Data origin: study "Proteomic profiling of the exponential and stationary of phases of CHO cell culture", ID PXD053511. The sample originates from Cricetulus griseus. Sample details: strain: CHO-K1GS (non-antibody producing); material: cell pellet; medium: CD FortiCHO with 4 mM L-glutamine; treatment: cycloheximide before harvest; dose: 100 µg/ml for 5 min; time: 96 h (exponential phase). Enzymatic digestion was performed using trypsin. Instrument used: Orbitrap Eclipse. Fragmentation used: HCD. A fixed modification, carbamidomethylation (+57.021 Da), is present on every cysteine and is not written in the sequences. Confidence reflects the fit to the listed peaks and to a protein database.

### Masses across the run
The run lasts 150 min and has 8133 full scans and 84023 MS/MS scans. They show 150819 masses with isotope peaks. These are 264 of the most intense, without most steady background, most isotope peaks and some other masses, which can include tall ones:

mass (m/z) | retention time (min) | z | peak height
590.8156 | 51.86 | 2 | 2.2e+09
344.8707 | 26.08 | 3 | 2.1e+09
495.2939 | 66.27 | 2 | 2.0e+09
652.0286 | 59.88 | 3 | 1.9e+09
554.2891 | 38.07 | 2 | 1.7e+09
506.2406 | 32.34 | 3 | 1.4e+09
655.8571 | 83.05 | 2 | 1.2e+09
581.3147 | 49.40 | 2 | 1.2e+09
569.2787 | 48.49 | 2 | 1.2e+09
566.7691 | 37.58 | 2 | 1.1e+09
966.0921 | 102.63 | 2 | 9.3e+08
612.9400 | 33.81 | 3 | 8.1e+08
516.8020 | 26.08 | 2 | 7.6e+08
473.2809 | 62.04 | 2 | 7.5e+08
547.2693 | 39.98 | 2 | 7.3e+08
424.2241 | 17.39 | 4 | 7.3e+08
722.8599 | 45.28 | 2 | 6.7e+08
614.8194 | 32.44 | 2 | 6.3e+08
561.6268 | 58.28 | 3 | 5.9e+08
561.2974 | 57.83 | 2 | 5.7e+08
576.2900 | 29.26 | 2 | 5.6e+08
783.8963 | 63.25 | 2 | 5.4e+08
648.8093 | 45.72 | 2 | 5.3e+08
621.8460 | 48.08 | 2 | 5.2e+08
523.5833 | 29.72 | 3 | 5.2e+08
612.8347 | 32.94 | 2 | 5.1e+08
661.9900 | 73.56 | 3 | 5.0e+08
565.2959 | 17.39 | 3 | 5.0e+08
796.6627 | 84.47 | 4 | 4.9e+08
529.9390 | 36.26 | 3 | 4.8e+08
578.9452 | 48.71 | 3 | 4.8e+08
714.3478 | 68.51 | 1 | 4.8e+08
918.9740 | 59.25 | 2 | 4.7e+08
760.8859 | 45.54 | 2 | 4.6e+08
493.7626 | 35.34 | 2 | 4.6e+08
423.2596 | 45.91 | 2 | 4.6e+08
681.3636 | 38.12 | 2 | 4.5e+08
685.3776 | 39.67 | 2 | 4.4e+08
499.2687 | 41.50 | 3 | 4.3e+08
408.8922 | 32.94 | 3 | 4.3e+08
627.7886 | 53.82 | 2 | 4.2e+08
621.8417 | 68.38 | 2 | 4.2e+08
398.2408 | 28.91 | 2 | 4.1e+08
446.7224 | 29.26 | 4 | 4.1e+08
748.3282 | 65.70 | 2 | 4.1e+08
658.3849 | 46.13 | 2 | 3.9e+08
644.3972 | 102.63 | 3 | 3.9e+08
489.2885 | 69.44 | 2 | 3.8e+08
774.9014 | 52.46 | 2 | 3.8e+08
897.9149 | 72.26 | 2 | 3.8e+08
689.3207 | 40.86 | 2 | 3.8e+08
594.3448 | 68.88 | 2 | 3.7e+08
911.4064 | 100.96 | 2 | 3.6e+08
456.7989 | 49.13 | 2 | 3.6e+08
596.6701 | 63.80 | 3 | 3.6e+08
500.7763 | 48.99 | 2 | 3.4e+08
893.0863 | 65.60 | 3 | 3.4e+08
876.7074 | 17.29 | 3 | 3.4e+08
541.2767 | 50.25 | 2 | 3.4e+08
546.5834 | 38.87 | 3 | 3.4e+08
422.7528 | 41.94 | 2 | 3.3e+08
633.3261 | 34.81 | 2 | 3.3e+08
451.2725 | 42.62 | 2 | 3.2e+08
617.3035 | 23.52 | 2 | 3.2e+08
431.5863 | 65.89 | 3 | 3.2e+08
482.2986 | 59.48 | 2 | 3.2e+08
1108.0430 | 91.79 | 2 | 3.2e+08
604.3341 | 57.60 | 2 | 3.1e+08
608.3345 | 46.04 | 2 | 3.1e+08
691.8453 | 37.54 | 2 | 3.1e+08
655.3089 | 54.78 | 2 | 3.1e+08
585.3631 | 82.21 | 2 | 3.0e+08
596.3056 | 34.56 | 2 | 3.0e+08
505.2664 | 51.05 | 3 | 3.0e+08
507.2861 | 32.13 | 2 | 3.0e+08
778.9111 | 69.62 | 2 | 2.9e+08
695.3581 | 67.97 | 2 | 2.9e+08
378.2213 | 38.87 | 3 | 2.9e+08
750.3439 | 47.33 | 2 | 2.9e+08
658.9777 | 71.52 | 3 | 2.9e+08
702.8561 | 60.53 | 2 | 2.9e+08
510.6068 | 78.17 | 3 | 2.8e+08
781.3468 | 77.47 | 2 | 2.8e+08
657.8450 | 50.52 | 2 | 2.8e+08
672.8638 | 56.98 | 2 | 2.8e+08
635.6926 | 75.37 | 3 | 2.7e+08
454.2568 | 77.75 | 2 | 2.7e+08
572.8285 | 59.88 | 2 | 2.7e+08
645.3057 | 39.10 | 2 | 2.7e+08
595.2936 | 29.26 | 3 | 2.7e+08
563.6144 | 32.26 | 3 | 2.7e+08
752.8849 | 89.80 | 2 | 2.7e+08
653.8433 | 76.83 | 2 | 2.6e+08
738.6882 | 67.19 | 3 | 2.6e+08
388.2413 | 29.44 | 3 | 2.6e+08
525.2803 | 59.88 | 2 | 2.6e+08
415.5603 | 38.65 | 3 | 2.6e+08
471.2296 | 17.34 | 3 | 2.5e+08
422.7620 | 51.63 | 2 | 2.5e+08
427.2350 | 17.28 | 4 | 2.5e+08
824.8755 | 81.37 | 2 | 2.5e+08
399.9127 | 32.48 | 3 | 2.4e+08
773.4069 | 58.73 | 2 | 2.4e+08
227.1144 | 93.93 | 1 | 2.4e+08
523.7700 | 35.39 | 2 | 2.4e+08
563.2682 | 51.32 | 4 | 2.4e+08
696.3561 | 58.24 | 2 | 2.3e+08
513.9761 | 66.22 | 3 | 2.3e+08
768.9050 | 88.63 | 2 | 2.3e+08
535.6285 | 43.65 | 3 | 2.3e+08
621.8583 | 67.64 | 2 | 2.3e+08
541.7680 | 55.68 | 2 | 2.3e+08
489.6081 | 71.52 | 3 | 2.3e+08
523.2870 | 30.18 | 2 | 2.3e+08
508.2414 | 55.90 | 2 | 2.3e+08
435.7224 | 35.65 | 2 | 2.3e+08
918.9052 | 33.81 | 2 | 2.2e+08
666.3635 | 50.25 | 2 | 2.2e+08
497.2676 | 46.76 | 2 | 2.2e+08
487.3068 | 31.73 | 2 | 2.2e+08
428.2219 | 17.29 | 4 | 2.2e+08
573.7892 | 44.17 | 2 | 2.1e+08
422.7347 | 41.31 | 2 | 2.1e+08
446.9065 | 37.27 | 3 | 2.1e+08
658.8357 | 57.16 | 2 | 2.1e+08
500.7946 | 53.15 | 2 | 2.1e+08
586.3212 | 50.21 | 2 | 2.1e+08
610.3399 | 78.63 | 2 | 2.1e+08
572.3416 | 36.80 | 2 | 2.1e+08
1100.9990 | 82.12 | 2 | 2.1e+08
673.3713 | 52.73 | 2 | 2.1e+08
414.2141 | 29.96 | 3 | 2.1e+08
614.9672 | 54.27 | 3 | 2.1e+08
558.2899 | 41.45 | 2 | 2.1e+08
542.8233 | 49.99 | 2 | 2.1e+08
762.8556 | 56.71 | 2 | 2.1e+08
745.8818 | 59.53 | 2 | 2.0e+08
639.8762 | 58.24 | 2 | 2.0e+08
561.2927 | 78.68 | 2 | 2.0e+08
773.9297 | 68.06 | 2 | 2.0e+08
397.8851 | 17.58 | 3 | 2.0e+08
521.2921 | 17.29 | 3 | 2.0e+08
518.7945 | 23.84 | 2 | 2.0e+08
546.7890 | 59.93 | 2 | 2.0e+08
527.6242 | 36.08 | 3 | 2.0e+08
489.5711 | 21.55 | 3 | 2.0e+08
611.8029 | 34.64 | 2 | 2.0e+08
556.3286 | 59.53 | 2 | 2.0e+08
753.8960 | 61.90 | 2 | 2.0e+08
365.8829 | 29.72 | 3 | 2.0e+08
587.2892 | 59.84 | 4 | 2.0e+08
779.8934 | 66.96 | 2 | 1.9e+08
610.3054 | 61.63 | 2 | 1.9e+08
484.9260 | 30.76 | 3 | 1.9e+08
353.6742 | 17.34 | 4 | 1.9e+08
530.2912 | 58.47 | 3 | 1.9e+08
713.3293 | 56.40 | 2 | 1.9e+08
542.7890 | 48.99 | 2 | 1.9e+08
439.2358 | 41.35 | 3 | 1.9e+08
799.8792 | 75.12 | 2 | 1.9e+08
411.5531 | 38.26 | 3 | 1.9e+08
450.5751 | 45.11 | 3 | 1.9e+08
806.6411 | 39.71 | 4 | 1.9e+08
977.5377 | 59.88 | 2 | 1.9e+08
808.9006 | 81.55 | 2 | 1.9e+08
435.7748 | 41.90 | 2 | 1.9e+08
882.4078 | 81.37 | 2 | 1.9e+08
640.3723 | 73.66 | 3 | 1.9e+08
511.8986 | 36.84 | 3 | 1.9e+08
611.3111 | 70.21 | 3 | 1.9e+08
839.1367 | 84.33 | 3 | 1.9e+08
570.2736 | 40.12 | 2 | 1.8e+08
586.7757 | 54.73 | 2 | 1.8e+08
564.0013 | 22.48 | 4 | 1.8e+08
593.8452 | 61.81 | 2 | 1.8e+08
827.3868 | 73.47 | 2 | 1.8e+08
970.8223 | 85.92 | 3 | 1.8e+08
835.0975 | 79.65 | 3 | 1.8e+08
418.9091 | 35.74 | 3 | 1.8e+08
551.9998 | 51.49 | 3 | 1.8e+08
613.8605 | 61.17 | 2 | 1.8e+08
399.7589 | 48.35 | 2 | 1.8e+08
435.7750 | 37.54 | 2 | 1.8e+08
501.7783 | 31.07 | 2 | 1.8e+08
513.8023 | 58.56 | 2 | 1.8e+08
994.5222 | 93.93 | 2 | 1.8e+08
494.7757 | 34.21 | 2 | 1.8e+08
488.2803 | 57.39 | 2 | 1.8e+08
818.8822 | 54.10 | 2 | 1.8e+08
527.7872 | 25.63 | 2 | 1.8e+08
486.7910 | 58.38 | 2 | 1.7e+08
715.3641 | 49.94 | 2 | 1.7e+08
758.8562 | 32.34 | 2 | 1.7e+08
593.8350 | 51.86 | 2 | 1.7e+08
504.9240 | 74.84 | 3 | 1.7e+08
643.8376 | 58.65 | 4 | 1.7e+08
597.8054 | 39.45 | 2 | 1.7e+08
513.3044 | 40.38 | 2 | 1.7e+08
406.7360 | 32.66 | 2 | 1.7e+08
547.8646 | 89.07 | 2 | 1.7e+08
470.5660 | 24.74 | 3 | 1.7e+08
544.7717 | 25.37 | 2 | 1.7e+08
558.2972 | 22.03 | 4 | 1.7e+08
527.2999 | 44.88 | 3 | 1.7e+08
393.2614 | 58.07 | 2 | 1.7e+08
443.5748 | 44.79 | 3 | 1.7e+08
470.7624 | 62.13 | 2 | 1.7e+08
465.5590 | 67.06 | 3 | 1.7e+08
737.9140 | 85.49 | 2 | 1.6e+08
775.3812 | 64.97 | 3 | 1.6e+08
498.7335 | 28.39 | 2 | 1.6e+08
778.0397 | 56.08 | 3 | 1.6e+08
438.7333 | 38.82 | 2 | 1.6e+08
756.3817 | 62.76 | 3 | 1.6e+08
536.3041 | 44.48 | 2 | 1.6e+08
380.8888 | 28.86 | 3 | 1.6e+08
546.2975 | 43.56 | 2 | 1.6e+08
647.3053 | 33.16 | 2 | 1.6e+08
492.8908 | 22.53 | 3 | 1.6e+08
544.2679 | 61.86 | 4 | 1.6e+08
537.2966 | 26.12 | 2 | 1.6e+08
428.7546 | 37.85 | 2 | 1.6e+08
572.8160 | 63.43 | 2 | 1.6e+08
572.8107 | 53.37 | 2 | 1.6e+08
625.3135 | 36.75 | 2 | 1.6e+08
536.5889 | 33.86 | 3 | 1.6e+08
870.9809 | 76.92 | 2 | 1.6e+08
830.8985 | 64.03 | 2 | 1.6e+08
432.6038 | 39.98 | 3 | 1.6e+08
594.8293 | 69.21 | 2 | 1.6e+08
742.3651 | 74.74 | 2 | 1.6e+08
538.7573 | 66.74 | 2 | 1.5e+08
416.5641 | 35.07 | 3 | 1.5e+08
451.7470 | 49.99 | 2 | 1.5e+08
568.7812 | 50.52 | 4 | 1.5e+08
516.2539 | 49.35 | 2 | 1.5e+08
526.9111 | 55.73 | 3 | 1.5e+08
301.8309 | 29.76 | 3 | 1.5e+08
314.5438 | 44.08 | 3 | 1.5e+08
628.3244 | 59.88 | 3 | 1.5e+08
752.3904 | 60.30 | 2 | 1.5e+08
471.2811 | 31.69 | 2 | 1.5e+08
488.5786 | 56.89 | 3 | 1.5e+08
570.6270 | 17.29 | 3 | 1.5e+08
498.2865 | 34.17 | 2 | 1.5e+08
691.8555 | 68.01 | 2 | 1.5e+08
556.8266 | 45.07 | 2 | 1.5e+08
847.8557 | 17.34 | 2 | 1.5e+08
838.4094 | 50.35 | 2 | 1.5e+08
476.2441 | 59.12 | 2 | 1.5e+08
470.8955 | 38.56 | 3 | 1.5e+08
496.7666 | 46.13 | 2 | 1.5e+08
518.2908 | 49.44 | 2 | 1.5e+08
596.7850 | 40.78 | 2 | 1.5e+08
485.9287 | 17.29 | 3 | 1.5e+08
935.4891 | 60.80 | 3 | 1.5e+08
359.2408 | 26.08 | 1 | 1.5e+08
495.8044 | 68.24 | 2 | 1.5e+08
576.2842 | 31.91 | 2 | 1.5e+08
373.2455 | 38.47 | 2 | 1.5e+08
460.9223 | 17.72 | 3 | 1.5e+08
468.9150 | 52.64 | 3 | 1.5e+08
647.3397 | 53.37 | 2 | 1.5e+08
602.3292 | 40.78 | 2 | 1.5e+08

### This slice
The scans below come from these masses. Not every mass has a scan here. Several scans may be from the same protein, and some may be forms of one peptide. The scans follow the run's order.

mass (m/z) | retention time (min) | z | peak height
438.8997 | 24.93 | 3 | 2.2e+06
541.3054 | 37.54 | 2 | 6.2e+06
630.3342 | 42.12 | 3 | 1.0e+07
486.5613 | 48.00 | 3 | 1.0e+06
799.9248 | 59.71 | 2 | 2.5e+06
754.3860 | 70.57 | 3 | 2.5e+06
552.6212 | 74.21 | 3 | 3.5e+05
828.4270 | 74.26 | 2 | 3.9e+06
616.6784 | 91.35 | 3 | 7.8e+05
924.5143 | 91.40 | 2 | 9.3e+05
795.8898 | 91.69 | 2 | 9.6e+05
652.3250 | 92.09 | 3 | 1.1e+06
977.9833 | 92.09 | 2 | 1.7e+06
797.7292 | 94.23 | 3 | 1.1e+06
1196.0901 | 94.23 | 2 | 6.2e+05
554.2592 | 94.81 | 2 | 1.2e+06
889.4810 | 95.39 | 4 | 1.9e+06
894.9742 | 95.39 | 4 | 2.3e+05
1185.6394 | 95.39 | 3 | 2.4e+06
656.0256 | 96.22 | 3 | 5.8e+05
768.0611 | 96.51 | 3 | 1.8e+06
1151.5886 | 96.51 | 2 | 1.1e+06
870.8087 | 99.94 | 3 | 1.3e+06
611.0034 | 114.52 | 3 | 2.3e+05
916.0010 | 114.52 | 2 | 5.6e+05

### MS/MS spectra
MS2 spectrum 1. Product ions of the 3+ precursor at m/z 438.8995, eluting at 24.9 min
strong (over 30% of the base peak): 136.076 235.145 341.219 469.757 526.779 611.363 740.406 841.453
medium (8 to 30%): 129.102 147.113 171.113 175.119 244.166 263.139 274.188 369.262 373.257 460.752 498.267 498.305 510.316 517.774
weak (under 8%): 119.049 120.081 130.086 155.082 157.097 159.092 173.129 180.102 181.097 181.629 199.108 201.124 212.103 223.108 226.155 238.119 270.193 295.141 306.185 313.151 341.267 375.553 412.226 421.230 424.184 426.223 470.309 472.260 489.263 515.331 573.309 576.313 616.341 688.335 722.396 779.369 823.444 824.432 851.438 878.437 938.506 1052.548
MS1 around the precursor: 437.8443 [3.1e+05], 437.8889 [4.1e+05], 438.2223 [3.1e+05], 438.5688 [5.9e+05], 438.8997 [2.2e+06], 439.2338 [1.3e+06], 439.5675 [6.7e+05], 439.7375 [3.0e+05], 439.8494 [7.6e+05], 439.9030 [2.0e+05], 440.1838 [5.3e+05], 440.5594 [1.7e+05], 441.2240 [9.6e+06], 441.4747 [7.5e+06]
Peptide call: YVGGPTETHVVR
Probability correct: 99%
Source protein: Tripeptidyl-peptidase 1 (Tpp1, A0A9J7JBR7)
Peaks accounted for: 129.102 internal VG-CO, 136.076 Y immonium, 155.082 internal GP, 157.097 internal VG, 171.113 internal PT-CO, 175.119 y1, 181.097 internal PT-H2O, 199.108 internal PT, 212.103 internal GGP, 235.145 a2, 263.139 b2, 274.188 y2, 306.185 y5++, 313.151 internal GGPT, 373.257 y3, 412.226 y7-H2O++, 421.230 y7++, 460.752 y8-H2O++, 469.757 y8++, 489.263 y9-H2O++, 498.267 y9++, 510.316 y4, 517.774 y10-H2O++, 526.779 y10++, 576.313 y11++, 611.363 y5, 722.396 y6-H2O, 740.406 y6, 823.444 y7-H2O, 824.432 y7-NH3, 841.453 y7, 938.506 y8, 1052.548 y10
Probable co-eluting peptide: RIVEQDTMPPK (3+, m/z 438.57): 147.113 y1, 244.166 y2, 270.193 b2, 341.219 y3, 369.262 b3, 472.260 y4, 498.305 b4, 573.309 y5, 688.335 y6

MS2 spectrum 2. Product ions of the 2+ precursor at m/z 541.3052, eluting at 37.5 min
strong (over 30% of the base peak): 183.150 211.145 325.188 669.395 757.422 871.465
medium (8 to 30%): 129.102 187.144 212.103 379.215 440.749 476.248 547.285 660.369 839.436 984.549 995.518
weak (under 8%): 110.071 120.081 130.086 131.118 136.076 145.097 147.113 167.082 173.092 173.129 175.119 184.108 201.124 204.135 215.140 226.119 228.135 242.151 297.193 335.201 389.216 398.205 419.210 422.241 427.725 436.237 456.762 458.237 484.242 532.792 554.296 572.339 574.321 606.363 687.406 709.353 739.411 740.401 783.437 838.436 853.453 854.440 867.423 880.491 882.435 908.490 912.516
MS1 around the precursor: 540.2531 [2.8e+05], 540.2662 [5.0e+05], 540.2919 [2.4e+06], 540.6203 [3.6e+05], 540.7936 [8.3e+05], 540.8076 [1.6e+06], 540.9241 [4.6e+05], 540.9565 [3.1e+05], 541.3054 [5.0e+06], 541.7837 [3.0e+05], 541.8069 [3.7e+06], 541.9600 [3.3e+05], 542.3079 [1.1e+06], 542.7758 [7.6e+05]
Peptide call: PLNPLASGQGK
Probability correct: 90%
Peaks accounted for: 129.102 y1-H2O, 130.086 y1-NH3, 147.113 y1, 183.150 a2, 184.108 internal NP-CO, 204.135 y2, 211.145 b2, 212.103 internal NP, 228.135 internal LN, 297.193 a3, 325.188 b3, 379.215 y8++, 389.216 y4, 422.241 b4, 427.725 y9-NH3++, 436.237 y9++, 458.237 y5-H2O, 476.248 y5, 532.792 parent-NH3++, 547.285 y6, 554.296 internal PLASGQ, 606.363 b6, 660.369 y7, 739.411 y8-H2O, 740.401 y8-NH3, 757.422 y8, 853.453 y9-H2O, 854.440 y9-NH3, 871.465 y9, 984.549 y10

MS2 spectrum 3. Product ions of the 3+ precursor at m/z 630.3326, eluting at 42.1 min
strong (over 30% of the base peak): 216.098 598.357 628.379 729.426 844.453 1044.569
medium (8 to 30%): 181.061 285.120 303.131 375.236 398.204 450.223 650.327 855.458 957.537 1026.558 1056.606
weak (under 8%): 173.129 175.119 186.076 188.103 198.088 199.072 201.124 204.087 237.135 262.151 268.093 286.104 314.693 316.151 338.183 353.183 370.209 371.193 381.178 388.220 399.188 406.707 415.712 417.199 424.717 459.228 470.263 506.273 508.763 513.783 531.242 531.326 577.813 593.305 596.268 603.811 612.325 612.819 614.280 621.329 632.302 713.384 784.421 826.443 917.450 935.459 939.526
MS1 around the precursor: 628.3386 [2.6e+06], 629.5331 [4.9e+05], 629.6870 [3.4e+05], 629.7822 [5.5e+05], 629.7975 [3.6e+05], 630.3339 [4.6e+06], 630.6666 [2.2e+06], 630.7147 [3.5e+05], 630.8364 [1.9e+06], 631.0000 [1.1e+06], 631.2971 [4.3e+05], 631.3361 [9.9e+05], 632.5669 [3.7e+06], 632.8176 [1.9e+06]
Peptide call: HVTPASGPTSVAADPPSIGK
Probability correct: 90%
Source protein: Serine/Arginine-related protein 53 isoform X2 (Rsrc1, A0A8C2LIG2)
Peaks accounted for: 237.135 b2, 338.183 b3, 415.712 b9-H2O++, 424.717 b9++, 459.228 b10-H2O++, 506.273 b5, 508.763 b11-H2O++, 593.305 b6, 598.357 y6, 650.327 b7, 713.384 y7, 784.421 y8, 855.458 y9, 917.450 b10-H2O, 935.459 b10

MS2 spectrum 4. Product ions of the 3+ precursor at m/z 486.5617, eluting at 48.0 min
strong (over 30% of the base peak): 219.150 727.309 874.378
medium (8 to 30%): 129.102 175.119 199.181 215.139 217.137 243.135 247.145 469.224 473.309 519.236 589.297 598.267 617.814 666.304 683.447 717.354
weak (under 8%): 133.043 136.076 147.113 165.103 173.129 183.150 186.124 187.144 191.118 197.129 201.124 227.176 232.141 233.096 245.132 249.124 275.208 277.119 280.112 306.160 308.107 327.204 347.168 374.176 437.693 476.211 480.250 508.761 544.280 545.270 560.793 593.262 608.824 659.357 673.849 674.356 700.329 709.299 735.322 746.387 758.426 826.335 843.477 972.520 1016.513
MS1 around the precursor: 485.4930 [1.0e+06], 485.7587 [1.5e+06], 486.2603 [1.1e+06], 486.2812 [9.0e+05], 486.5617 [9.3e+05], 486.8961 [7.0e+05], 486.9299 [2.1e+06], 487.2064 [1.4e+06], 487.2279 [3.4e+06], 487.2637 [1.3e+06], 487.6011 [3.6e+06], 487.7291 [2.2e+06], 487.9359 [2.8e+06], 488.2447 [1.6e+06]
Peptide call: no reliable match

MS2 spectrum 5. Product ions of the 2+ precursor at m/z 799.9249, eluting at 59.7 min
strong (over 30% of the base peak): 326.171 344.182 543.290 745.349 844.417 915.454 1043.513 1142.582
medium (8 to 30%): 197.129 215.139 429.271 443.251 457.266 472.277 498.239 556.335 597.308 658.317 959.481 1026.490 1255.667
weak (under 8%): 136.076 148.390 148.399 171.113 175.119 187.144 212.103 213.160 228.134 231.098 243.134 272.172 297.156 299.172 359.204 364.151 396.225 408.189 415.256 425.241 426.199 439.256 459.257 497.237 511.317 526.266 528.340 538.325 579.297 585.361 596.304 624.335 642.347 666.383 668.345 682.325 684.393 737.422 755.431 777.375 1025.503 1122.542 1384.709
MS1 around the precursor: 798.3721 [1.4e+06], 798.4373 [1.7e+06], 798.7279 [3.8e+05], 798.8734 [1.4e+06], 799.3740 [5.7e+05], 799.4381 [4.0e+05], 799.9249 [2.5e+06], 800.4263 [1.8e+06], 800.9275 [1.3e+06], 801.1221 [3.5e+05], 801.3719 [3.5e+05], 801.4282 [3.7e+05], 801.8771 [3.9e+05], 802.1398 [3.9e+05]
Peptide call: LTELVQAVSDPSSPR
Probability correct: 99%
Source protein: Tripeptidyl-peptidase 1 (Tpp1, A0A9J7JBR7)
Peaks accounted for: 171.113 internal AV, 175.119 y1, 187.144 a2, 197.129 b2-H2O, 213.160 internal LV, 215.139 b2, 228.134 internal VQ, 231.098 internal TE, 243.134 internal EL, 272.172 y2, 299.172 internal VQA, 326.171 b3-H2O, 344.182 b3, 359.204 y3, 429.271 a4, 439.256 b4-H2O, 443.251 internal TELV, 457.266 b4, 526.266 y5-NH3, 528.340 a5, 538.325 b5-H2O, 543.290 y5, 556.335 b5, 658.317 y6, 666.383 b6-H2O, 684.393 b6, 737.422 b7-H2O, 745.349 y7, 755.431 b7, 844.417 y8, 915.454 y9, 1025.503 y10-H2O, 1026.490 y10-NH3, 1043.513 y10, 1142.582 y11, 1255.667 y12, 1384.709 y13

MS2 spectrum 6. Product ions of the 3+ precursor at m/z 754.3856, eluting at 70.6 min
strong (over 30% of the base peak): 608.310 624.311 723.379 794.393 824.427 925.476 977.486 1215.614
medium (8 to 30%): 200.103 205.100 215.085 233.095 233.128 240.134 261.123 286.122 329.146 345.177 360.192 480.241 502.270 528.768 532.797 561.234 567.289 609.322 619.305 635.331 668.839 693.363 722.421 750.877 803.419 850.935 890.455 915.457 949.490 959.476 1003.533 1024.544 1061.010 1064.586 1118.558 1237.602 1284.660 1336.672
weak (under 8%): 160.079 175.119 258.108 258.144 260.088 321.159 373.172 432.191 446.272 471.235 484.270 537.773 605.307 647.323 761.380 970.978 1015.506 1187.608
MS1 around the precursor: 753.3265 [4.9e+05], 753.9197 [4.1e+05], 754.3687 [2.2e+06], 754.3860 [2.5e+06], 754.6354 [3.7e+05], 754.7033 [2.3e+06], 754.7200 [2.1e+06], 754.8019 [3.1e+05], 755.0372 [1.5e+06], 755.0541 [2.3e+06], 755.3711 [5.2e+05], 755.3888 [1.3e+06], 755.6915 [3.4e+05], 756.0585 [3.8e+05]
Peptide call: FRPSFPASSPYVTTVGGTSFR
Probability correct: 99%
Source protein: Tripeptidyl-peptidase 1 (Tpp1, A0A9J7JBR7)
Peaks accounted for: 175.119 y1, 233.128 internal PY-CO, 240.134 internal TVG-H2O, 258.144 internal TVG, 261.123 internal PY, 360.192 internal PYV, 471.235 b4-NH3, 480.241 b9-H2O++, 528.768 b10-H2O++, 537.773 b10++, 567.289 y5, 619.305 b11++, 624.311 y6, 635.331 b5, 668.839 b12++, 723.379 y7, 761.380 b14-NH3++, 803.419 b7, 824.427 y8, 890.455 b8, 925.476 y9, 949.490 a9, 959.476 b9-H2O, 970.978 y19-NH3++, 977.486 b9, 1024.544 y10, 1187.608 y11, 1237.602 b11, 1284.660 y12, 1336.672 b12
Probable co-eluting peptide: MTAQELSNGIPDSGHLYASLR (3+, m/z 754.04): 233.095 b2, 432.191 b4, 446.272 y4, 561.234 b5, 722.421 y6, 1003.533 y9, 1118.558 y10, 1215.614 y11

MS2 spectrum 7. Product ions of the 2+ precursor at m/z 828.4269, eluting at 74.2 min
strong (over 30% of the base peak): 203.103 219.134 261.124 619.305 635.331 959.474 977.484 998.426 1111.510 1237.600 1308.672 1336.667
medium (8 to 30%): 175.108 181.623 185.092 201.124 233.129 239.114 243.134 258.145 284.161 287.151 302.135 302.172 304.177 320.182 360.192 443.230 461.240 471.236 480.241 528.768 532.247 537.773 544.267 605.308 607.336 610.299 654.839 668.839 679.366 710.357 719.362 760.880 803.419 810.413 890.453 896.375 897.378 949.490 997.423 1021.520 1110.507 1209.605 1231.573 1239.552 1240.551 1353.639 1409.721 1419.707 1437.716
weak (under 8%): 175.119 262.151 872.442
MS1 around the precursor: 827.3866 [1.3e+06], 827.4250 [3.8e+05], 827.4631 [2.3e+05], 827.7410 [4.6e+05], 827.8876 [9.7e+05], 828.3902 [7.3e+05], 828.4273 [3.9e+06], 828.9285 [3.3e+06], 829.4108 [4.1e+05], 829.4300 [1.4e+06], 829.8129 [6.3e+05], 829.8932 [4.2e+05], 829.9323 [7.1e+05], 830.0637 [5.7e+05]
Against scan 6, the neutral mass is about 605.30 Da lighter. Shared peaks include that scan's b7, b8, b9, b10++, b11, b11++, b12 and b12++. Shifted by that mass: that scan's y8 to 219.134 (y2 here), y9 to 320.182 (y3 here), y12 to 679.366 (y6 here).
Peptide call: FRPSFPASSPYVTTV
Probability correct: 99%
Source protein: Tripeptidyl-peptidase 1 (Tpp1, A0A9J7JBR7)
Peaks accounted for: 175.108 internal TT-CO, 185.092 internal PS, 201.124 y2-H2O, 203.103 internal TT, 219.134 y2, 233.129 internal PY-CO, 261.124 internal PY, 287.151 b2-NH3, 302.172 y3-H2O, 304.177 b2, 320.182 y3, 360.192 internal PYV, 461.240 internal PYVT, 471.236 b4-NH3, 480.241 b9-H2O++, 528.768 b10-H2O++, 537.773 b10++, 607.336 a5, 610.299 b11-H2O++, 619.305 b11++, 635.331 b5, 668.839 b12++, 679.366 y6, 710.357 b13-H2O++, 719.362 b13++, 760.880 b14-H2O++, 803.419 b7, 872.442 b8-H2O, 890.453 b8, 949.490 a9, 959.474 b9-H2O, 977.484 b9, 1021.520 y10, 1209.605 a11, 1237.600 b11, 1308.672 a12, 1336.667 b12, 1409.721 a13, 1419.707 b13-H2O, 1437.716 b13

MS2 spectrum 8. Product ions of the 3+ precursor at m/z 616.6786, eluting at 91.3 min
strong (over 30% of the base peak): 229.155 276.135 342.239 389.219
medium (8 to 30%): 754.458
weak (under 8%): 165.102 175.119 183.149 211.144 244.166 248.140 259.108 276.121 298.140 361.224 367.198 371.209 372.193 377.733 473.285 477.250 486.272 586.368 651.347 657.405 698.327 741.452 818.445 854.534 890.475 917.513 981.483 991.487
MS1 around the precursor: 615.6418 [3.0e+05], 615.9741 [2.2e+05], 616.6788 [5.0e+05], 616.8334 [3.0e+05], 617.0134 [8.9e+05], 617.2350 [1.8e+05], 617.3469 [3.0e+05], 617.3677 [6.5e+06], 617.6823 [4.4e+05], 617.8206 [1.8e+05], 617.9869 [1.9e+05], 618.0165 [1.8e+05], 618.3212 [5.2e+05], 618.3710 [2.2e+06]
Peptide call: QPTPVQLGCIPAILQGR
Probability correct: 90%
Source protein: Probable ATP-dependent RNA helicase DDX49 (Ddx49, G3H484)
Peaks accounted for: 175.119 y1, 377.733 y7++, 473.285 y4, 586.368 y5, 651.347 b6, 657.405 y6, 754.458 y7, 981.483 b9

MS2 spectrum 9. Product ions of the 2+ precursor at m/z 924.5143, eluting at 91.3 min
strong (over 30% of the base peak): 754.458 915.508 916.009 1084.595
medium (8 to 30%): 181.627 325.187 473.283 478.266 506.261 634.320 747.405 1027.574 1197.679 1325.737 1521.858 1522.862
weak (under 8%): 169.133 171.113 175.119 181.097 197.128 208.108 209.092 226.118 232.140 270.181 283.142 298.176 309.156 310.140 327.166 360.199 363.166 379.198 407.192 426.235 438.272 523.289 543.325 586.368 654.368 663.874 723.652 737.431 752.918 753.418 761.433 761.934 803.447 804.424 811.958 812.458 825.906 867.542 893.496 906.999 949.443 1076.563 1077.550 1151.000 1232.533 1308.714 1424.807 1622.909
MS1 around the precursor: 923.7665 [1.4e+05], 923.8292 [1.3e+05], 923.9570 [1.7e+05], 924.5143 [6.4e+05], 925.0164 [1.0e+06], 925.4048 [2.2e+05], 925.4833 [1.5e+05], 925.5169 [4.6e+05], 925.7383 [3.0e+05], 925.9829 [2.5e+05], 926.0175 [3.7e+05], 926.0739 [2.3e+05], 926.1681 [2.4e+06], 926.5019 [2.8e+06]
Same neutral mass as scan 8, at another charge and at about the same time. The peaks in common include that scan's y1, y4, y5 and y7.
Peptide call: QPTPVQLGCIPAILQGR
Probability correct: 99%
Source protein: Probable ATP-dependent RNA helicase DDX49 (Ddx49, G3H484)
Peaks accounted for: 169.133 internal PV-CO, 171.113 internal LG, 175.119 y1, 197.128 internal PV, 208.108 b2-H2O, 209.092 b2-NH3, 226.118 b2, 232.140 y2, 298.176 internal TPV, 309.156 b3-H2O, 310.140 b3-NH3, 325.187 internal PVQ, 327.166 b3, 360.199 y3, 407.192 b4-NH3, 426.235 internal TPVQ, 438.272 internal PVQL, 473.283 y4, 506.261 b5-NH3, 523.289 b5, 586.368 y5, 634.320 b6-NH3, 737.431 y7-NH3, 747.405 b7-NH3, 752.918 y14-NH3++, 753.418 y14-NH3++ isotope, 754.458 y7, 761.433 y14++, 761.934 y14++ isotope, 803.447 b8-H2O, 804.424 b8-NH3, 811.958 y15++, 812.458 y15++ isotope, 867.542 y8, 915.508 parent-H2O++, 916.009 parent-H2O++ isotope, 1027.574 y9, 1076.563 b10-H2O, 1077.550 b10-NH3, 1084.595 y10, 1197.679 y11, 1308.714 y12-NH3, 1325.737 y12, 1424.807 y13, 1521.858 y14, 1522.862 y14 isotope, 1622.909 y15

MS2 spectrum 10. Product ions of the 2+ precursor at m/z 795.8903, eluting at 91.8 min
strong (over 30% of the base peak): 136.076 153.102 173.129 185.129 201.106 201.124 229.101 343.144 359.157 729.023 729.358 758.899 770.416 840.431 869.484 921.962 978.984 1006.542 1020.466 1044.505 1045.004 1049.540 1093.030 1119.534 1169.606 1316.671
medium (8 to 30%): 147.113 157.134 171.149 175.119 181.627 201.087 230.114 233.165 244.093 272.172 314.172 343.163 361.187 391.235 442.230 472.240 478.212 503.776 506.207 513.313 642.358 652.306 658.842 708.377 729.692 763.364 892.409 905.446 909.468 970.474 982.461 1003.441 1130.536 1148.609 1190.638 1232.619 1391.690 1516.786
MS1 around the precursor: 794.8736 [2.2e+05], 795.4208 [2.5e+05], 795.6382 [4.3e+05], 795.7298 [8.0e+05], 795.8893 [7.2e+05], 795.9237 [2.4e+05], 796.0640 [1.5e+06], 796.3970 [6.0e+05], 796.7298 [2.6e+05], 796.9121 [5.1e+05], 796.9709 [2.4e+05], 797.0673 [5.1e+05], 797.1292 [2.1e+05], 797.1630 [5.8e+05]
Peptide call: SAAEIVQEIENMEK
Probability correct: 90%
Source protein: RING-type E3 ubiquitin transferase (LOC100759084, A0A8C2LT36)
Peaks accounted for: 147.113 y1, 230.114 b3, 359.157 b4, 472.240 b5, 763.364 y6, 892.409 y7, 1003.441 y8-NH3, 1020.466 y8, 1119.534 y9, 1232.619 y10

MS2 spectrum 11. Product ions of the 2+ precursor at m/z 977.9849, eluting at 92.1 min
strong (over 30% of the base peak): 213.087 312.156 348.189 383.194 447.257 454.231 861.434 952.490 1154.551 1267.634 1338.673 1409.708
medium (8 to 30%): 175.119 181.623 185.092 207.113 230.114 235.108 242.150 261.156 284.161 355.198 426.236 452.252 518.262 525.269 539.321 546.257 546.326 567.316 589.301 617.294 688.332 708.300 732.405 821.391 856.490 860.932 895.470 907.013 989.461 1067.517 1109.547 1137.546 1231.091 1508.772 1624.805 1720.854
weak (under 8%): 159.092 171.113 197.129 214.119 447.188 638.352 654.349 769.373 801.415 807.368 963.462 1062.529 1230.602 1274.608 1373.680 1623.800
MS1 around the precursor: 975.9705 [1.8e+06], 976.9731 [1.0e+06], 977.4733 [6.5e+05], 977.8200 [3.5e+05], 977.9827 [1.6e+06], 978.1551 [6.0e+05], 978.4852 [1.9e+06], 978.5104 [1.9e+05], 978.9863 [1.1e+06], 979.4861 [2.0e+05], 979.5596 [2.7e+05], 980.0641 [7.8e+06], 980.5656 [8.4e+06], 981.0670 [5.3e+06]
Peptide call: AYPDVAALSDGYWVVSNK
Probability correct: 99%
Source protein: Tripeptidyl-peptidase 1 (Tpp1, A0A9J7JBR7)
Peaks accounted for: 159.092 W immonium, 171.113 internal VA, 185.092 internal PD-CO, 207.113 a2, 213.087 internal PD, 235.108 b2, 242.150 internal VAA, 261.156 y2, 312.156 internal PDV, 348.189 y3, 383.194 internal PDVA, 447.188 b4, 447.257 y4, 454.231 internal PDVAA, 518.262 a5, 546.257 b5, 546.326 y5, 567.316 internal PDVAAL, 589.301 a6, 617.294 b6, 688.332 b7, 732.405 y6, 801.415 b8, 860.932 y16++, 861.434 y16++ isotope, 895.470 y7, 952.490 y8, 1067.517 y9, 1154.551 y10, 1267.634 y11, 1338.673 y12, 1409.708 y13, 1508.772 y14, 1623.800 y15, 1624.805 y15 isotope, 1720.854 y16

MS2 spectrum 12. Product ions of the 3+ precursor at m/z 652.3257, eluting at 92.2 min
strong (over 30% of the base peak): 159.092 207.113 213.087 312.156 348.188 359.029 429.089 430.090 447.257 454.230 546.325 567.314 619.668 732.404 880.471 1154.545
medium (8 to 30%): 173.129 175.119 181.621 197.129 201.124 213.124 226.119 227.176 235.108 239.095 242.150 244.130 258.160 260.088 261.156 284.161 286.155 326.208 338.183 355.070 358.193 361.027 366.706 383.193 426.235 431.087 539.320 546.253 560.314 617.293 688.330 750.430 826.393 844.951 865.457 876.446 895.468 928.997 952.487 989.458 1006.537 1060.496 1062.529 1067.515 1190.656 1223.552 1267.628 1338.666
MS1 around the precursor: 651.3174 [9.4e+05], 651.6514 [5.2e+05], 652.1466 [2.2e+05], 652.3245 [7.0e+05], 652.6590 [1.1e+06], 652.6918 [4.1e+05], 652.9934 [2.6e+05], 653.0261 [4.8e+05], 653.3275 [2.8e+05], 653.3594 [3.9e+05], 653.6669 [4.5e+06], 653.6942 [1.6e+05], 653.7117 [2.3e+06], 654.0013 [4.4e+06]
Same neutral mass as scan 11, at another charge and at about the same time. Shared peaks include that scan's y5, y6, y7, y8, y9, y10, y11 and y12.
Peptide call: AYPDVAALSDGYWVVSNK
Probability correct: 99%
Source protein: Tripeptidyl-peptidase 1 (Tpp1, A0A9J7JBR7)
Peaks accounted for: 159.092 W immonium, 173.129 internal LS-CO, 201.124 internal LS, 207.113 a2, 213.087 internal PD, 235.108 b2, 242.150 internal VAA, 244.130 y2-NH3, 258.160 internal WV-CO, 260.088 internal SDG, 261.156 y2, 286.155 internal WV, 312.156 internal PDV, 348.188 y3, 358.193 y6-NH3++, 366.706 y6++, 383.193 internal PDVA, 447.257 y4, 454.230 internal PDVAA, 546.253 b5, 546.325 y5, 567.314 internal PDVAAL, 617.293 b6, 688.330 b7, 732.404 y6, 895.468 y7, 952.487 y8, 1060.496 b11, 1067.515 y9, 1154.545 y10, 1223.552 b12, 1267.628 y11, 1338.666 y12

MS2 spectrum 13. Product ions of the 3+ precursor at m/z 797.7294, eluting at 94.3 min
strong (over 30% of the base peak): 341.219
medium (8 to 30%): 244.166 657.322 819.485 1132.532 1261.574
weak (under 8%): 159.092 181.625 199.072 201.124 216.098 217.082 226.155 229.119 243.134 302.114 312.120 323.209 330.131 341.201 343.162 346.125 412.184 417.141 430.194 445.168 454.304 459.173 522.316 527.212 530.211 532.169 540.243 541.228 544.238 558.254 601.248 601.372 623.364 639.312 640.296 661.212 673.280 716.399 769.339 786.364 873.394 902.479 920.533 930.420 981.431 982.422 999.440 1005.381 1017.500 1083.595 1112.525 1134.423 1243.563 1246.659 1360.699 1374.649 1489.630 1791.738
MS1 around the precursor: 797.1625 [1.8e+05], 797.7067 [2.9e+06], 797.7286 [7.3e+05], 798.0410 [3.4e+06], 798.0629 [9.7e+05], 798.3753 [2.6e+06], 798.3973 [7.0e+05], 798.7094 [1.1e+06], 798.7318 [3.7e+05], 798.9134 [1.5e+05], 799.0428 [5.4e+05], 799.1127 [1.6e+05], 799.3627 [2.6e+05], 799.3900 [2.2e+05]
Peptide call: (ac)-ASEEAAVTMVNYYTPVTPHLR
Probability correct: 99%
Source protein: Polypyrimidine tract-binding protein 3 (Ptbp3, A0A8C2N1C7)
Peaks accounted for: 312.120 b3-H2O, 330.131 b3, 459.173 b4, 522.316 y4, 530.211 b5, 601.248 b6, 623.364 y5, 819.485 y7, 920.533 y8, 1083.595 y9, 1246.659 y10, 1360.699 y11

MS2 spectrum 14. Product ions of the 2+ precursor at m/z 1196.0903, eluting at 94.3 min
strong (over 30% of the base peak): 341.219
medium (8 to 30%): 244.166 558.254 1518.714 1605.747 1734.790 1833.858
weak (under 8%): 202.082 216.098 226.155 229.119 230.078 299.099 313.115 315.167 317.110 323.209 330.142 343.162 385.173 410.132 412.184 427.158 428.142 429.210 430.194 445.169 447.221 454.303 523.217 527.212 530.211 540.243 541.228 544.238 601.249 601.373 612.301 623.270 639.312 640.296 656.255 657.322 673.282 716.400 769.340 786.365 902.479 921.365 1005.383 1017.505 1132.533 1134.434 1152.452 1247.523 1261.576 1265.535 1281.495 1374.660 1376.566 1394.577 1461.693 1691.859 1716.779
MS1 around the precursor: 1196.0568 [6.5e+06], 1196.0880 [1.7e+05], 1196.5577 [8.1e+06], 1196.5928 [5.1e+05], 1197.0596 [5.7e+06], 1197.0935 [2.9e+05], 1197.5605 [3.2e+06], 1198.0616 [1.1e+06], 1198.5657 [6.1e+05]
Peptide call: (ac)-ASEEAAVTMVNYYTPVTPHLR
Probability correct: 60%
Other possibilities: anything else [40%]
Source protein: Polypyrimidine tract-binding protein 3 (Ptbp3, A0A8C2N1C7), if the peptide is right
Peaks accounted for: 530.211 b5, 601.249 b6, 1691.859 y14

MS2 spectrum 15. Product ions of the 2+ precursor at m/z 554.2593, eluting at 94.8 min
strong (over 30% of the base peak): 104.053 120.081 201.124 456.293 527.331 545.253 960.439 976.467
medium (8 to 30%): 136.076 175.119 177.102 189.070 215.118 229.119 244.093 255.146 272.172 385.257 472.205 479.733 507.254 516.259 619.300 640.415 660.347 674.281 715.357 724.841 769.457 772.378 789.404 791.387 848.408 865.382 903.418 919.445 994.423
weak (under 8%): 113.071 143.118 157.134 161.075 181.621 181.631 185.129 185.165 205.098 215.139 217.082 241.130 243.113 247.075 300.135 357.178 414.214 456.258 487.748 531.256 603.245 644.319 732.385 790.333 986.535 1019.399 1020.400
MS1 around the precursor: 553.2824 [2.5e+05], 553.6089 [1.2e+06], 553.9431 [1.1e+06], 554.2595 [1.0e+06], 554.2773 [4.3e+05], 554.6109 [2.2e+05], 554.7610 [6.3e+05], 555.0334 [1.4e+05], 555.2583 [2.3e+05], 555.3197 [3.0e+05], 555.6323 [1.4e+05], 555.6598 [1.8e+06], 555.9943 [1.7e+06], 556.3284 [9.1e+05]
Peptide call: MGAIRDECR
Probability correct: 50%
Other possibilities: anything else [50%]
Source protein: Uncharacterized protein (I79_002397, G3GXA7), if the peptide is right
Peaks accounted for: 104.053 M immonium, 161.075 a2, 175.119 y1, 189.070 b2, 456.258 internal AIRD, 479.733 y8-H2O++, 545.253 parent-H2O++, 644.319 b6, 848.408 y6, 919.445 y7, 976.467 y8
Probable co-eluting peptide: DLQDMASEEIAALPR (3+, m/z 553.61): 229.119 b2, 272.172 y2, 357.178 b3, 385.257 y3, 456.293 y4, 472.205 b4, 527.331 y5, 603.245 b5, 640.415 y6, 674.281 b6, 769.457 y7, 1019.399 b9

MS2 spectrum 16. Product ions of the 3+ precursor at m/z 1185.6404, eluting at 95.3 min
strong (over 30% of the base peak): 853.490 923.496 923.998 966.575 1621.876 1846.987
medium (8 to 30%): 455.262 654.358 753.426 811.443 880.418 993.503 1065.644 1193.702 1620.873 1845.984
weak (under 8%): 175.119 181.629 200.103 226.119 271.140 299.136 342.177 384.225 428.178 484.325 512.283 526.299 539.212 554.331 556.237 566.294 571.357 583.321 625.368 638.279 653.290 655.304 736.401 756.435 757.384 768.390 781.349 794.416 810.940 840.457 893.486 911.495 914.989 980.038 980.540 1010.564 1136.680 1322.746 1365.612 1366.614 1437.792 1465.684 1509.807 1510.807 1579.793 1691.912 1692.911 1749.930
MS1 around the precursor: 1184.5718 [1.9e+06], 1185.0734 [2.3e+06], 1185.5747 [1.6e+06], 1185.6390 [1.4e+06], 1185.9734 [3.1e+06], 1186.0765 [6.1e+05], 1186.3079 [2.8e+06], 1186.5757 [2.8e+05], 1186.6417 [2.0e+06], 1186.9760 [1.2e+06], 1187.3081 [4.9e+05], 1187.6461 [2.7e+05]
Peptide call: AQAALQAVSAVQSGNLSLPGAPSNEGAVLPGQSPVLR
Probability correct: 99%
Source protein: Polypyrimidine tract-binding protein 3 (Ptbp3, A0A8C2N1C7)
Peaks accounted for: 175.119 y1, 200.103 b2, 226.119 internal PGA, 271.140 b3, 299.136 internal PSN, 342.177 b4, 384.225 internal QAAL, 428.178 internal PSNE, 455.262 b5, 484.325 y4, 554.331 y5-NH3, 556.237 internal PSNEGA, 566.294 b6-NH3, 571.357 y5, 583.321 b6, 654.358 b7, 736.401 b8-NH3, 753.426 b8, 756.435 y7, 810.940 y16++, 811.443 y16++ isotope, 840.457 b9, 853.490 y8, 893.486 b10-H2O, 911.495 b10, 914.989 y19-NH3++, 923.496 y19++, 923.998 y19++ isotope, 966.575 y9, 980.038 y20++, 980.540 y20++ isotope, 1010.564 b11, 1065.644 y10, 1136.680 y11, 1193.702 y12, 1322.746 y13, 1509.807 b16, 1510.807 b16 isotope, 1620.873 y16, 1621.876 y16 isotope, 1691.912 y17, 1692.911 y17 isotope, 1845.984 y19, 1846.987 y19 isotope

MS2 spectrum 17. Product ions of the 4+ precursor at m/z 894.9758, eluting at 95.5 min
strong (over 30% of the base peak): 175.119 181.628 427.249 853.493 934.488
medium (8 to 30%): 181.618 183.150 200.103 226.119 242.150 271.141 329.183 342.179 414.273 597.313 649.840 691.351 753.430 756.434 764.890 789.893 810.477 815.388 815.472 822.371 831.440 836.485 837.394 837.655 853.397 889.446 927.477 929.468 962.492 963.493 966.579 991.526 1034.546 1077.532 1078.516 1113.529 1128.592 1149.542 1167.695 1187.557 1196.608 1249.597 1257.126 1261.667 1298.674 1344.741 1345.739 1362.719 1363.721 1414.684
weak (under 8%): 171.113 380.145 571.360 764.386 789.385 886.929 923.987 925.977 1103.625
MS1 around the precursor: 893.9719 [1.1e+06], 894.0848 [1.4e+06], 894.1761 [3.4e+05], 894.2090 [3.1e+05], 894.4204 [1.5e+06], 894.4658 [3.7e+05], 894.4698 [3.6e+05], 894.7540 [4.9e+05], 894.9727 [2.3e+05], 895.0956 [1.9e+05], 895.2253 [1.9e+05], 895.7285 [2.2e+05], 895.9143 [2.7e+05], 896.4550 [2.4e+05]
Peptide call: AQAALQAVSAVQSGNLSLPGAPSNEGAVLPGQSPVLR + a sodium ion in place of a proton (+21.982 Da) (site open)
Probability correct: 40%
Other possibilities: anything else [60%]
Source protein: Polypyrimidine tract-binding protein 3 (Ptbp3, A0A8C2N1C7), if the peptide is right
Peaks accounted for: 175.119 y1, 200.103 b2, 226.119 internal PGA, 271.141 b3, 329.183 internal AVSA, 342.179 b4, 427.249 y8++, 571.360 y5, 753.430 b8, 756.434 y7, 764.890 y15-NH3++, 853.493 y8, 925.977 y19-NH3++, 934.488 y19++, 966.579 y9, 1034.546 y21++, 1344.741 y13

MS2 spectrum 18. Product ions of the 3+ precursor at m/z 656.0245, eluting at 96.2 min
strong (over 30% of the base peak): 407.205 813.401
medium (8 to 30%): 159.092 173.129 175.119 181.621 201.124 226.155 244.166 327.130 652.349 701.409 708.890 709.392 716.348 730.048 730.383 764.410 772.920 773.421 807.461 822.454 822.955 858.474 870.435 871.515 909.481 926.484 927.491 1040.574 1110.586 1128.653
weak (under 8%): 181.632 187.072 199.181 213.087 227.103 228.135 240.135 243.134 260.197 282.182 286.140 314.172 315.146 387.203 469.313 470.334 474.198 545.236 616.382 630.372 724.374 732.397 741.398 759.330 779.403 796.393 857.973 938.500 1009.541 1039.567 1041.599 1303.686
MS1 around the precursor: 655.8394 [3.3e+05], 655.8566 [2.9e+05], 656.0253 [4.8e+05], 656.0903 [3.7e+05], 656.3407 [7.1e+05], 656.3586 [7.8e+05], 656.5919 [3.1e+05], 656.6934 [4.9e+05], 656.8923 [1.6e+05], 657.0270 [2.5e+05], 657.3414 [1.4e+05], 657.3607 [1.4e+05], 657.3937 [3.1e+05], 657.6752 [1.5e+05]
Peptide call: LSVWQAELLLPGAEFHR
Probability correct: 90%
Source protein: Tripeptidyl-peptidase 1 (Tpp1, A0A9J7JBR7)
Peaks accounted for: 159.092 W immonium, 173.129 a2, 175.119 y1, 201.124 b2, 243.134 internal EL, 282.182 b3-H2O, 314.172 internal AEL, 315.146 internal WQ, 407.205 y7++, 716.348 y6, 796.393 b7-H2O, 813.401 y7, 909.481 b8-H2O, 926.484 y8, 927.491 b8, 1039.567 y9, 1040.574 b9
Probable co-eluting peptide: EGVFPDNFAVQISELDKDFPKPK (4+, m/z 655.84): 187.072 b2, 244.166 y2, 286.140 b3, 469.313 y4, 616.382 y5, 759.330 b7, 1303.686 y11

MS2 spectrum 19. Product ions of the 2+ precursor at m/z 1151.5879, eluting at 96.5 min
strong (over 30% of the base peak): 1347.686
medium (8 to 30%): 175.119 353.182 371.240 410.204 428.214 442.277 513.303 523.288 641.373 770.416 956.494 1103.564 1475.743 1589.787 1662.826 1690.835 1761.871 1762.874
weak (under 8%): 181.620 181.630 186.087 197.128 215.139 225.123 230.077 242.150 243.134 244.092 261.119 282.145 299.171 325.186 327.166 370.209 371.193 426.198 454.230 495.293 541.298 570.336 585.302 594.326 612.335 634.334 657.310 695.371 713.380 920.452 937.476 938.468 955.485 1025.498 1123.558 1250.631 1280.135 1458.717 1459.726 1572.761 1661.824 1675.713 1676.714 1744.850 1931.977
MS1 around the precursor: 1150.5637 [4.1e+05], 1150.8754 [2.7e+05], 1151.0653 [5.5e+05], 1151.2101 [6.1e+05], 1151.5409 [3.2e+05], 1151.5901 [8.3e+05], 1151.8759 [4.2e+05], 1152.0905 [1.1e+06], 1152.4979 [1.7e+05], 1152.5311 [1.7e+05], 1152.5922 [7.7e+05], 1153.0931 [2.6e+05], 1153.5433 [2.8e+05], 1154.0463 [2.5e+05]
Peptide call: ELQGLATNQPFFWEAQAPVR
Probability correct: 99%
Source protein: Probable ATP-dependent RNA helicase DDX49 (Ddx49, G3H484)
Peaks accounted for: 175.119 y1, 186.087 internal QG, 197.128 internal PV, 215.139 a2, 225.123 b2-H2O, 242.150 internal LQ, 243.134 b2, 299.171 internal LQG, 353.182 b3-H2O, 370.209 internal QGLA, 371.193 b3, 371.240 y3, 410.204 b4-H2O, 428.214 b4, 442.277 y4, 513.303 a5, 523.288 b5-H2O, 541.298 b5, 570.336 y5, 594.326 b6-H2O, 612.335 b6, 641.373 y6, 695.371 b7-H2O, 713.380 b7, 770.416 y7, 937.476 b9-H2O, 955.485 b9, 956.494 y8, 1103.564 y9, 1250.631 y10, 1347.686 y11, 1458.717 y12-NH3, 1459.726 y12-NH3 isotope, 1475.743 y12, 1572.761 y13-NH3, 1589.787 y13, 1690.835 y14, 1744.850 y15-NH3, 1761.871 y15, 1762.874 y15 isotope, 1931.977 y17

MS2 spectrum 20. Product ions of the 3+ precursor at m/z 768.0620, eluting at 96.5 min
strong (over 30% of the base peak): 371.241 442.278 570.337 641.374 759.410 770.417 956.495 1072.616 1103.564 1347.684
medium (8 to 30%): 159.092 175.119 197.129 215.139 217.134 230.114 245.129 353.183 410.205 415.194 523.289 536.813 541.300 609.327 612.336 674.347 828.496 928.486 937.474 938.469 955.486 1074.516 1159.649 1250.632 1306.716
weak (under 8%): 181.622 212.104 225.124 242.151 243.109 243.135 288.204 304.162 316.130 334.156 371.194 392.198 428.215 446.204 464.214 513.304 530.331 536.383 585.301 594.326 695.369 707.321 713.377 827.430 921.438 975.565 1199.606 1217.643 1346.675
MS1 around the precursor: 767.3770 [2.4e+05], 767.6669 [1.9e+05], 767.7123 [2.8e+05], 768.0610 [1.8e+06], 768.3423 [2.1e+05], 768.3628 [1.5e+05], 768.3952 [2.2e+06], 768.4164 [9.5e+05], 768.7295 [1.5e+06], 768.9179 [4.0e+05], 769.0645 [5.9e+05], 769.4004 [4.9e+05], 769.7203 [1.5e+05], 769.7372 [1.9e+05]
The same neutral mass as scan 19, in a different charge state and at about the same time. The peaks in common include scan 19's y4, y5, y6, y7, y8, y9, y10 and y11.
Peptide call: ELQGLATNQPFFWEAQAPVR
Probability correct: 99%
Source protein: Probable ATP-dependent RNA helicase DDX49 (Ddx49, G3H484)
Peaks accounted for: 159.092 W immonium, 175.119 y1, 197.129 internal PV, 215.139 a2, 217.134 internal PF-CO, 225.124 b2-H2O, 242.151 internal LQ, 243.109 internal NQ, 243.135 b2, 245.129 internal PF, 316.130 internal WE, 334.156 internal FW, 353.183 b3-H2O, 371.194 b3, 371.241 y3, 392.198 internal PFF, 410.205 b4-H2O, 415.194 internal ATNQ, 428.215 b4, 442.278 y4, 513.304 a5, 523.289 b5-H2O, 541.300 b5, 570.337 y5, 594.326 b6-H2O, 612.336 b6, 641.374 y6, 674.347 y11++, 695.369 b7-H2O, 707.321 internal PFFWE, 770.417 y7, 827.430 b8, 937.474 b9-H2O, 938.469 b9-H2O isotope, 955.486 b9, 956.495 y8, 1103.564 y9, 1199.606 b11, 1250.632 y10, 1346.675 b12, 1347.684 y11
Probable co-eluting peptide: QTFSPFGQILEIR (2+, m/z 768.42): 230.114 b2, 288.204 y2, 464.214 b4, 530.331 y4, 828.496 y7, 975.565 y8, 1072.616 y9, 1159.649 y10, 1306.716 y11

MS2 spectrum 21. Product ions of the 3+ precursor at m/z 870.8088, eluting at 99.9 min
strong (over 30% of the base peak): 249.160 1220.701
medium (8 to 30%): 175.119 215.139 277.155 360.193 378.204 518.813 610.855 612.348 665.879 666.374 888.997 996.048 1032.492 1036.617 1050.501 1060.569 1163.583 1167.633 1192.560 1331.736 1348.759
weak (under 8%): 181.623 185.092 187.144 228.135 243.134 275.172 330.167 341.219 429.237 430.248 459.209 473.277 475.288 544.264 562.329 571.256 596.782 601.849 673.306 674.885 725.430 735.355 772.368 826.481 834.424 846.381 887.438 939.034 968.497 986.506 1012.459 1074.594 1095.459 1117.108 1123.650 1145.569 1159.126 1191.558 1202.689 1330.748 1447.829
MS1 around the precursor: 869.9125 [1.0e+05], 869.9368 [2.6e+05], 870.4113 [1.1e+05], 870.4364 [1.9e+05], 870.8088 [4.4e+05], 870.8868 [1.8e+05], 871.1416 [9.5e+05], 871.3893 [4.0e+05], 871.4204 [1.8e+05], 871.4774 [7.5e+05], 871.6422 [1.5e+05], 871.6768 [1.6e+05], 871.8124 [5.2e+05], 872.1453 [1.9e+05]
Peptide call: YLTLEDVSELVQPSPLTLHTVQK
Probability correct: 99%
Source protein: Tripeptidyl-peptidase 1 (Tpp1, A0A9J7JBR7)
Peaks accounted for: 185.092 internal PS, 187.144 internal LT-CO, 215.139 internal LT, 228.135 internal VQ, 243.134 internal LE, 249.160 a2, 275.172 y2, 277.155 b2, 330.167 internal SEL, 341.219 internal LVQ, 360.193 b3-H2O, 378.204 b3, 429.237 internal VSEL, 459.209 internal TLED, 473.277 b4-H2O, 475.288 y4, 518.813 y9++, 562.329 y10++, 601.849 y11-H2O++, 610.855 y11++, 612.348 y5, 665.879 y12-H2O++, 666.374 y12-NH3++, 674.885 y12++, 725.430 y6, 735.355 b6, 826.481 y7, 834.424 b7, 888.997 y16++, 996.048 y18++, 1032.492 b9-H2O, 1036.617 y9, 1050.501 b9, 1060.569 y19++, 1117.108 y20++, 1123.650 y10, 1145.569 b10-H2O, 1159.126 y21-NH3++, 1163.583 b10, 1167.633 y21++, 1202.689 y11-H2O, 1220.701 y11, 1330.748 y12-H2O, 1331.736 y12-NH3, 1348.759 y12, 1447.829 y13

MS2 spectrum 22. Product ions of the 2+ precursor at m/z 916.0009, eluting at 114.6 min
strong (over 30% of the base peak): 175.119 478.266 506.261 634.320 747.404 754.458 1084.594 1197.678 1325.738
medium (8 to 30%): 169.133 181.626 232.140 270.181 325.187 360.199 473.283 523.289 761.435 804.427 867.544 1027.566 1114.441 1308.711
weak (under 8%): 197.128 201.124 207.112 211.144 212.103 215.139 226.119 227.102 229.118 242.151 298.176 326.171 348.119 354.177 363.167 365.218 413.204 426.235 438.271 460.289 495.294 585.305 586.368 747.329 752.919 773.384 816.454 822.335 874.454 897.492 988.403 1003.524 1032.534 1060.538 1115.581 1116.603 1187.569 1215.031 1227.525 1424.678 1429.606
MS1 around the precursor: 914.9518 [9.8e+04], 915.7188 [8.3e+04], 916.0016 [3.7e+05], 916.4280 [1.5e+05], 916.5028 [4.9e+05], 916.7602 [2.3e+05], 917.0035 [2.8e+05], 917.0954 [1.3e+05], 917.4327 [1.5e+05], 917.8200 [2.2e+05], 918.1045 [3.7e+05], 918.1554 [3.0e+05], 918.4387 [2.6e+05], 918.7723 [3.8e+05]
Relative to scan 8, this peptide measures about 17.03 Da lighter. Recurring here: that scan's y1, y4, y5 and y7. Moved by the same mass: scan 8's b6 to 634.320.
Peptide call: (pyro)-QPTPVQLGCIPAILQGR
Probability correct: 99%
Source protein: Probable ATP-dependent RNA helicase DDX49 (Ddx49, G3H484)
Peaks accounted for: 169.133 internal PV-CO, 175.119 y1, 197.128 internal PV, 211.144 internal IP, 232.140 y2, 242.151 internal QL, 298.176 internal TPV, 325.187 internal PVQ, 360.199 y3, 426.235 internal TPVQ, 438.271 internal PVQL, 473.283 y4, 478.266 a5, 495.294 internal PVQLG, 506.261 b5, 523.289 internal PTPVQ, 586.368 y5, 634.320 b6, 747.404 b7, 752.919 y14-NH3++, 754.458 y7, 761.435 y14++, 804.427 b8, 867.544 y8, 1027.566 y9, 1084.594 y10, 1197.678 y11, 1308.711 y12-NH3, 1325.738 y12
Probable co-eluting peptide: QAPLAYEPFSTLAMIYEDQGDMEK (3+, m/z 916.43): 773.384 b7, 822.335 y7, 1114.441 y9, 1227.525 y10, 1429.606 y12

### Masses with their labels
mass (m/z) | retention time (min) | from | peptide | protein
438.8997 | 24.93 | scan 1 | YVGGPTETHVVR | Tpp1
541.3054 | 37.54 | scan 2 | PLNPLASGQGK | -
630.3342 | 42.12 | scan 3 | HVTPASGPTSVAADPPSIGK | Rsrc1
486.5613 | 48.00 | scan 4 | not assigned | -
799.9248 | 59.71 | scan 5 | LTELVQAVSDPSSPR | Tpp1
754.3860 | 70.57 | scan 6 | FRPSFPASSPYVTTVGGTSFR | Tpp1
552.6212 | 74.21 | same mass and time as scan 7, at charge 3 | FRPSFPASSPYVTTV | Tpp1
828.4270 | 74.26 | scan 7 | FRPSFPASSPYVTTV | Tpp1
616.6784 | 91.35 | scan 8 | QPTPVQLGCIPAILQGR | Ddx49
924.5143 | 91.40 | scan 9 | QPTPVQLGCIPAILQGR | Ddx49
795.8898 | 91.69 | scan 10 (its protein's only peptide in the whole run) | SAAEIVQEIENMEK | RING-type E3 ubiquitin transferase (A0A8C2LT36) (rests on one peptide)
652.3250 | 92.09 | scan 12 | AYPDVAALSDGYWVVSNK | Tpp1
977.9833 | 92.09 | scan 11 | AYPDVAALSDGYWVVSNK | Tpp1
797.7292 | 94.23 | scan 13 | (ac)-ASEEAAVTMVNYYTPVTPHLR | Ptbp3
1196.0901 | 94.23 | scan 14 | (ac)-ASEEAAVTMVNYYTPVTPHLR (uncertain) | Ptbp3, if the peptide is right
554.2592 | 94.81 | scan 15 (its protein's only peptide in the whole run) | MGAIRDECR (only a guess) | Uncharacterized protein (G3GXA7), if the peptide is right (rests on one peptide)
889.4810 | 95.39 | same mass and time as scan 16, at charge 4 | AQAALQAVSAVQSGNLSLPGAPSNEGAVLPGQSPVLR | Ptbp3
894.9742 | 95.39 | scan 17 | AQAALQAVSAVQSGNLSLPGAPSNEGAVLPGQSPVLR and a sodium ion in place of a proton (+21.982 Da), position not fixed by the fragments (only a guess) | Ptbp3, if the peptide is right
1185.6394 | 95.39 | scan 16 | AQAALQAVSAVQSGNLSLPGAPSNEGAVLPGQSPVLR | Ptbp3
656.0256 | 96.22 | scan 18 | LSVWQAELLLPGAEFHR | Tpp1
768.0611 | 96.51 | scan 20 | ELQGLATNQPFFWEAQAPVR | Ddx49
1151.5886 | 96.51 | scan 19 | ELQGLATNQPFFWEAQAPVR | Ddx49
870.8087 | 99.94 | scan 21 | YLTLEDVSELVQPSPLTLHTVQK | Tpp1
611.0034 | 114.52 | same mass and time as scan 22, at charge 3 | (pyro)-QPTPVQLGCIPAILQGR | Ddx49
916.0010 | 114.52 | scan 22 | (pyro)-QPTPVQLGCIPAILQGR | Ddx49

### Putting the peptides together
- Scans 1, 5, 6, 7, 11, 12, 18 and 21: 7 peptides of Tripeptidyl-peptidase 1 (Tpp1, A0A9J7JBR7). These scans cover residues 70-84, 88-110, 133-161, 383-403 and 457-474 of its 572 residues.
- Scans 8, 9, 19, 20 and 22: 2 peptides of Probable ATP-dependent RNA helicase DDX49 (Ddx49, G3H484). These scans cover residues 24-40 and 195-214 of its 480 residues.
- Scans 13 and 16: 2 peptides of Polypyrimidine tract-binding protein 3 (Ptbp3, A0A8C2N1C7). These scans cover residues 104-124 and 149-185 of its 554 residues. Scans 14 and 17 may belong here too.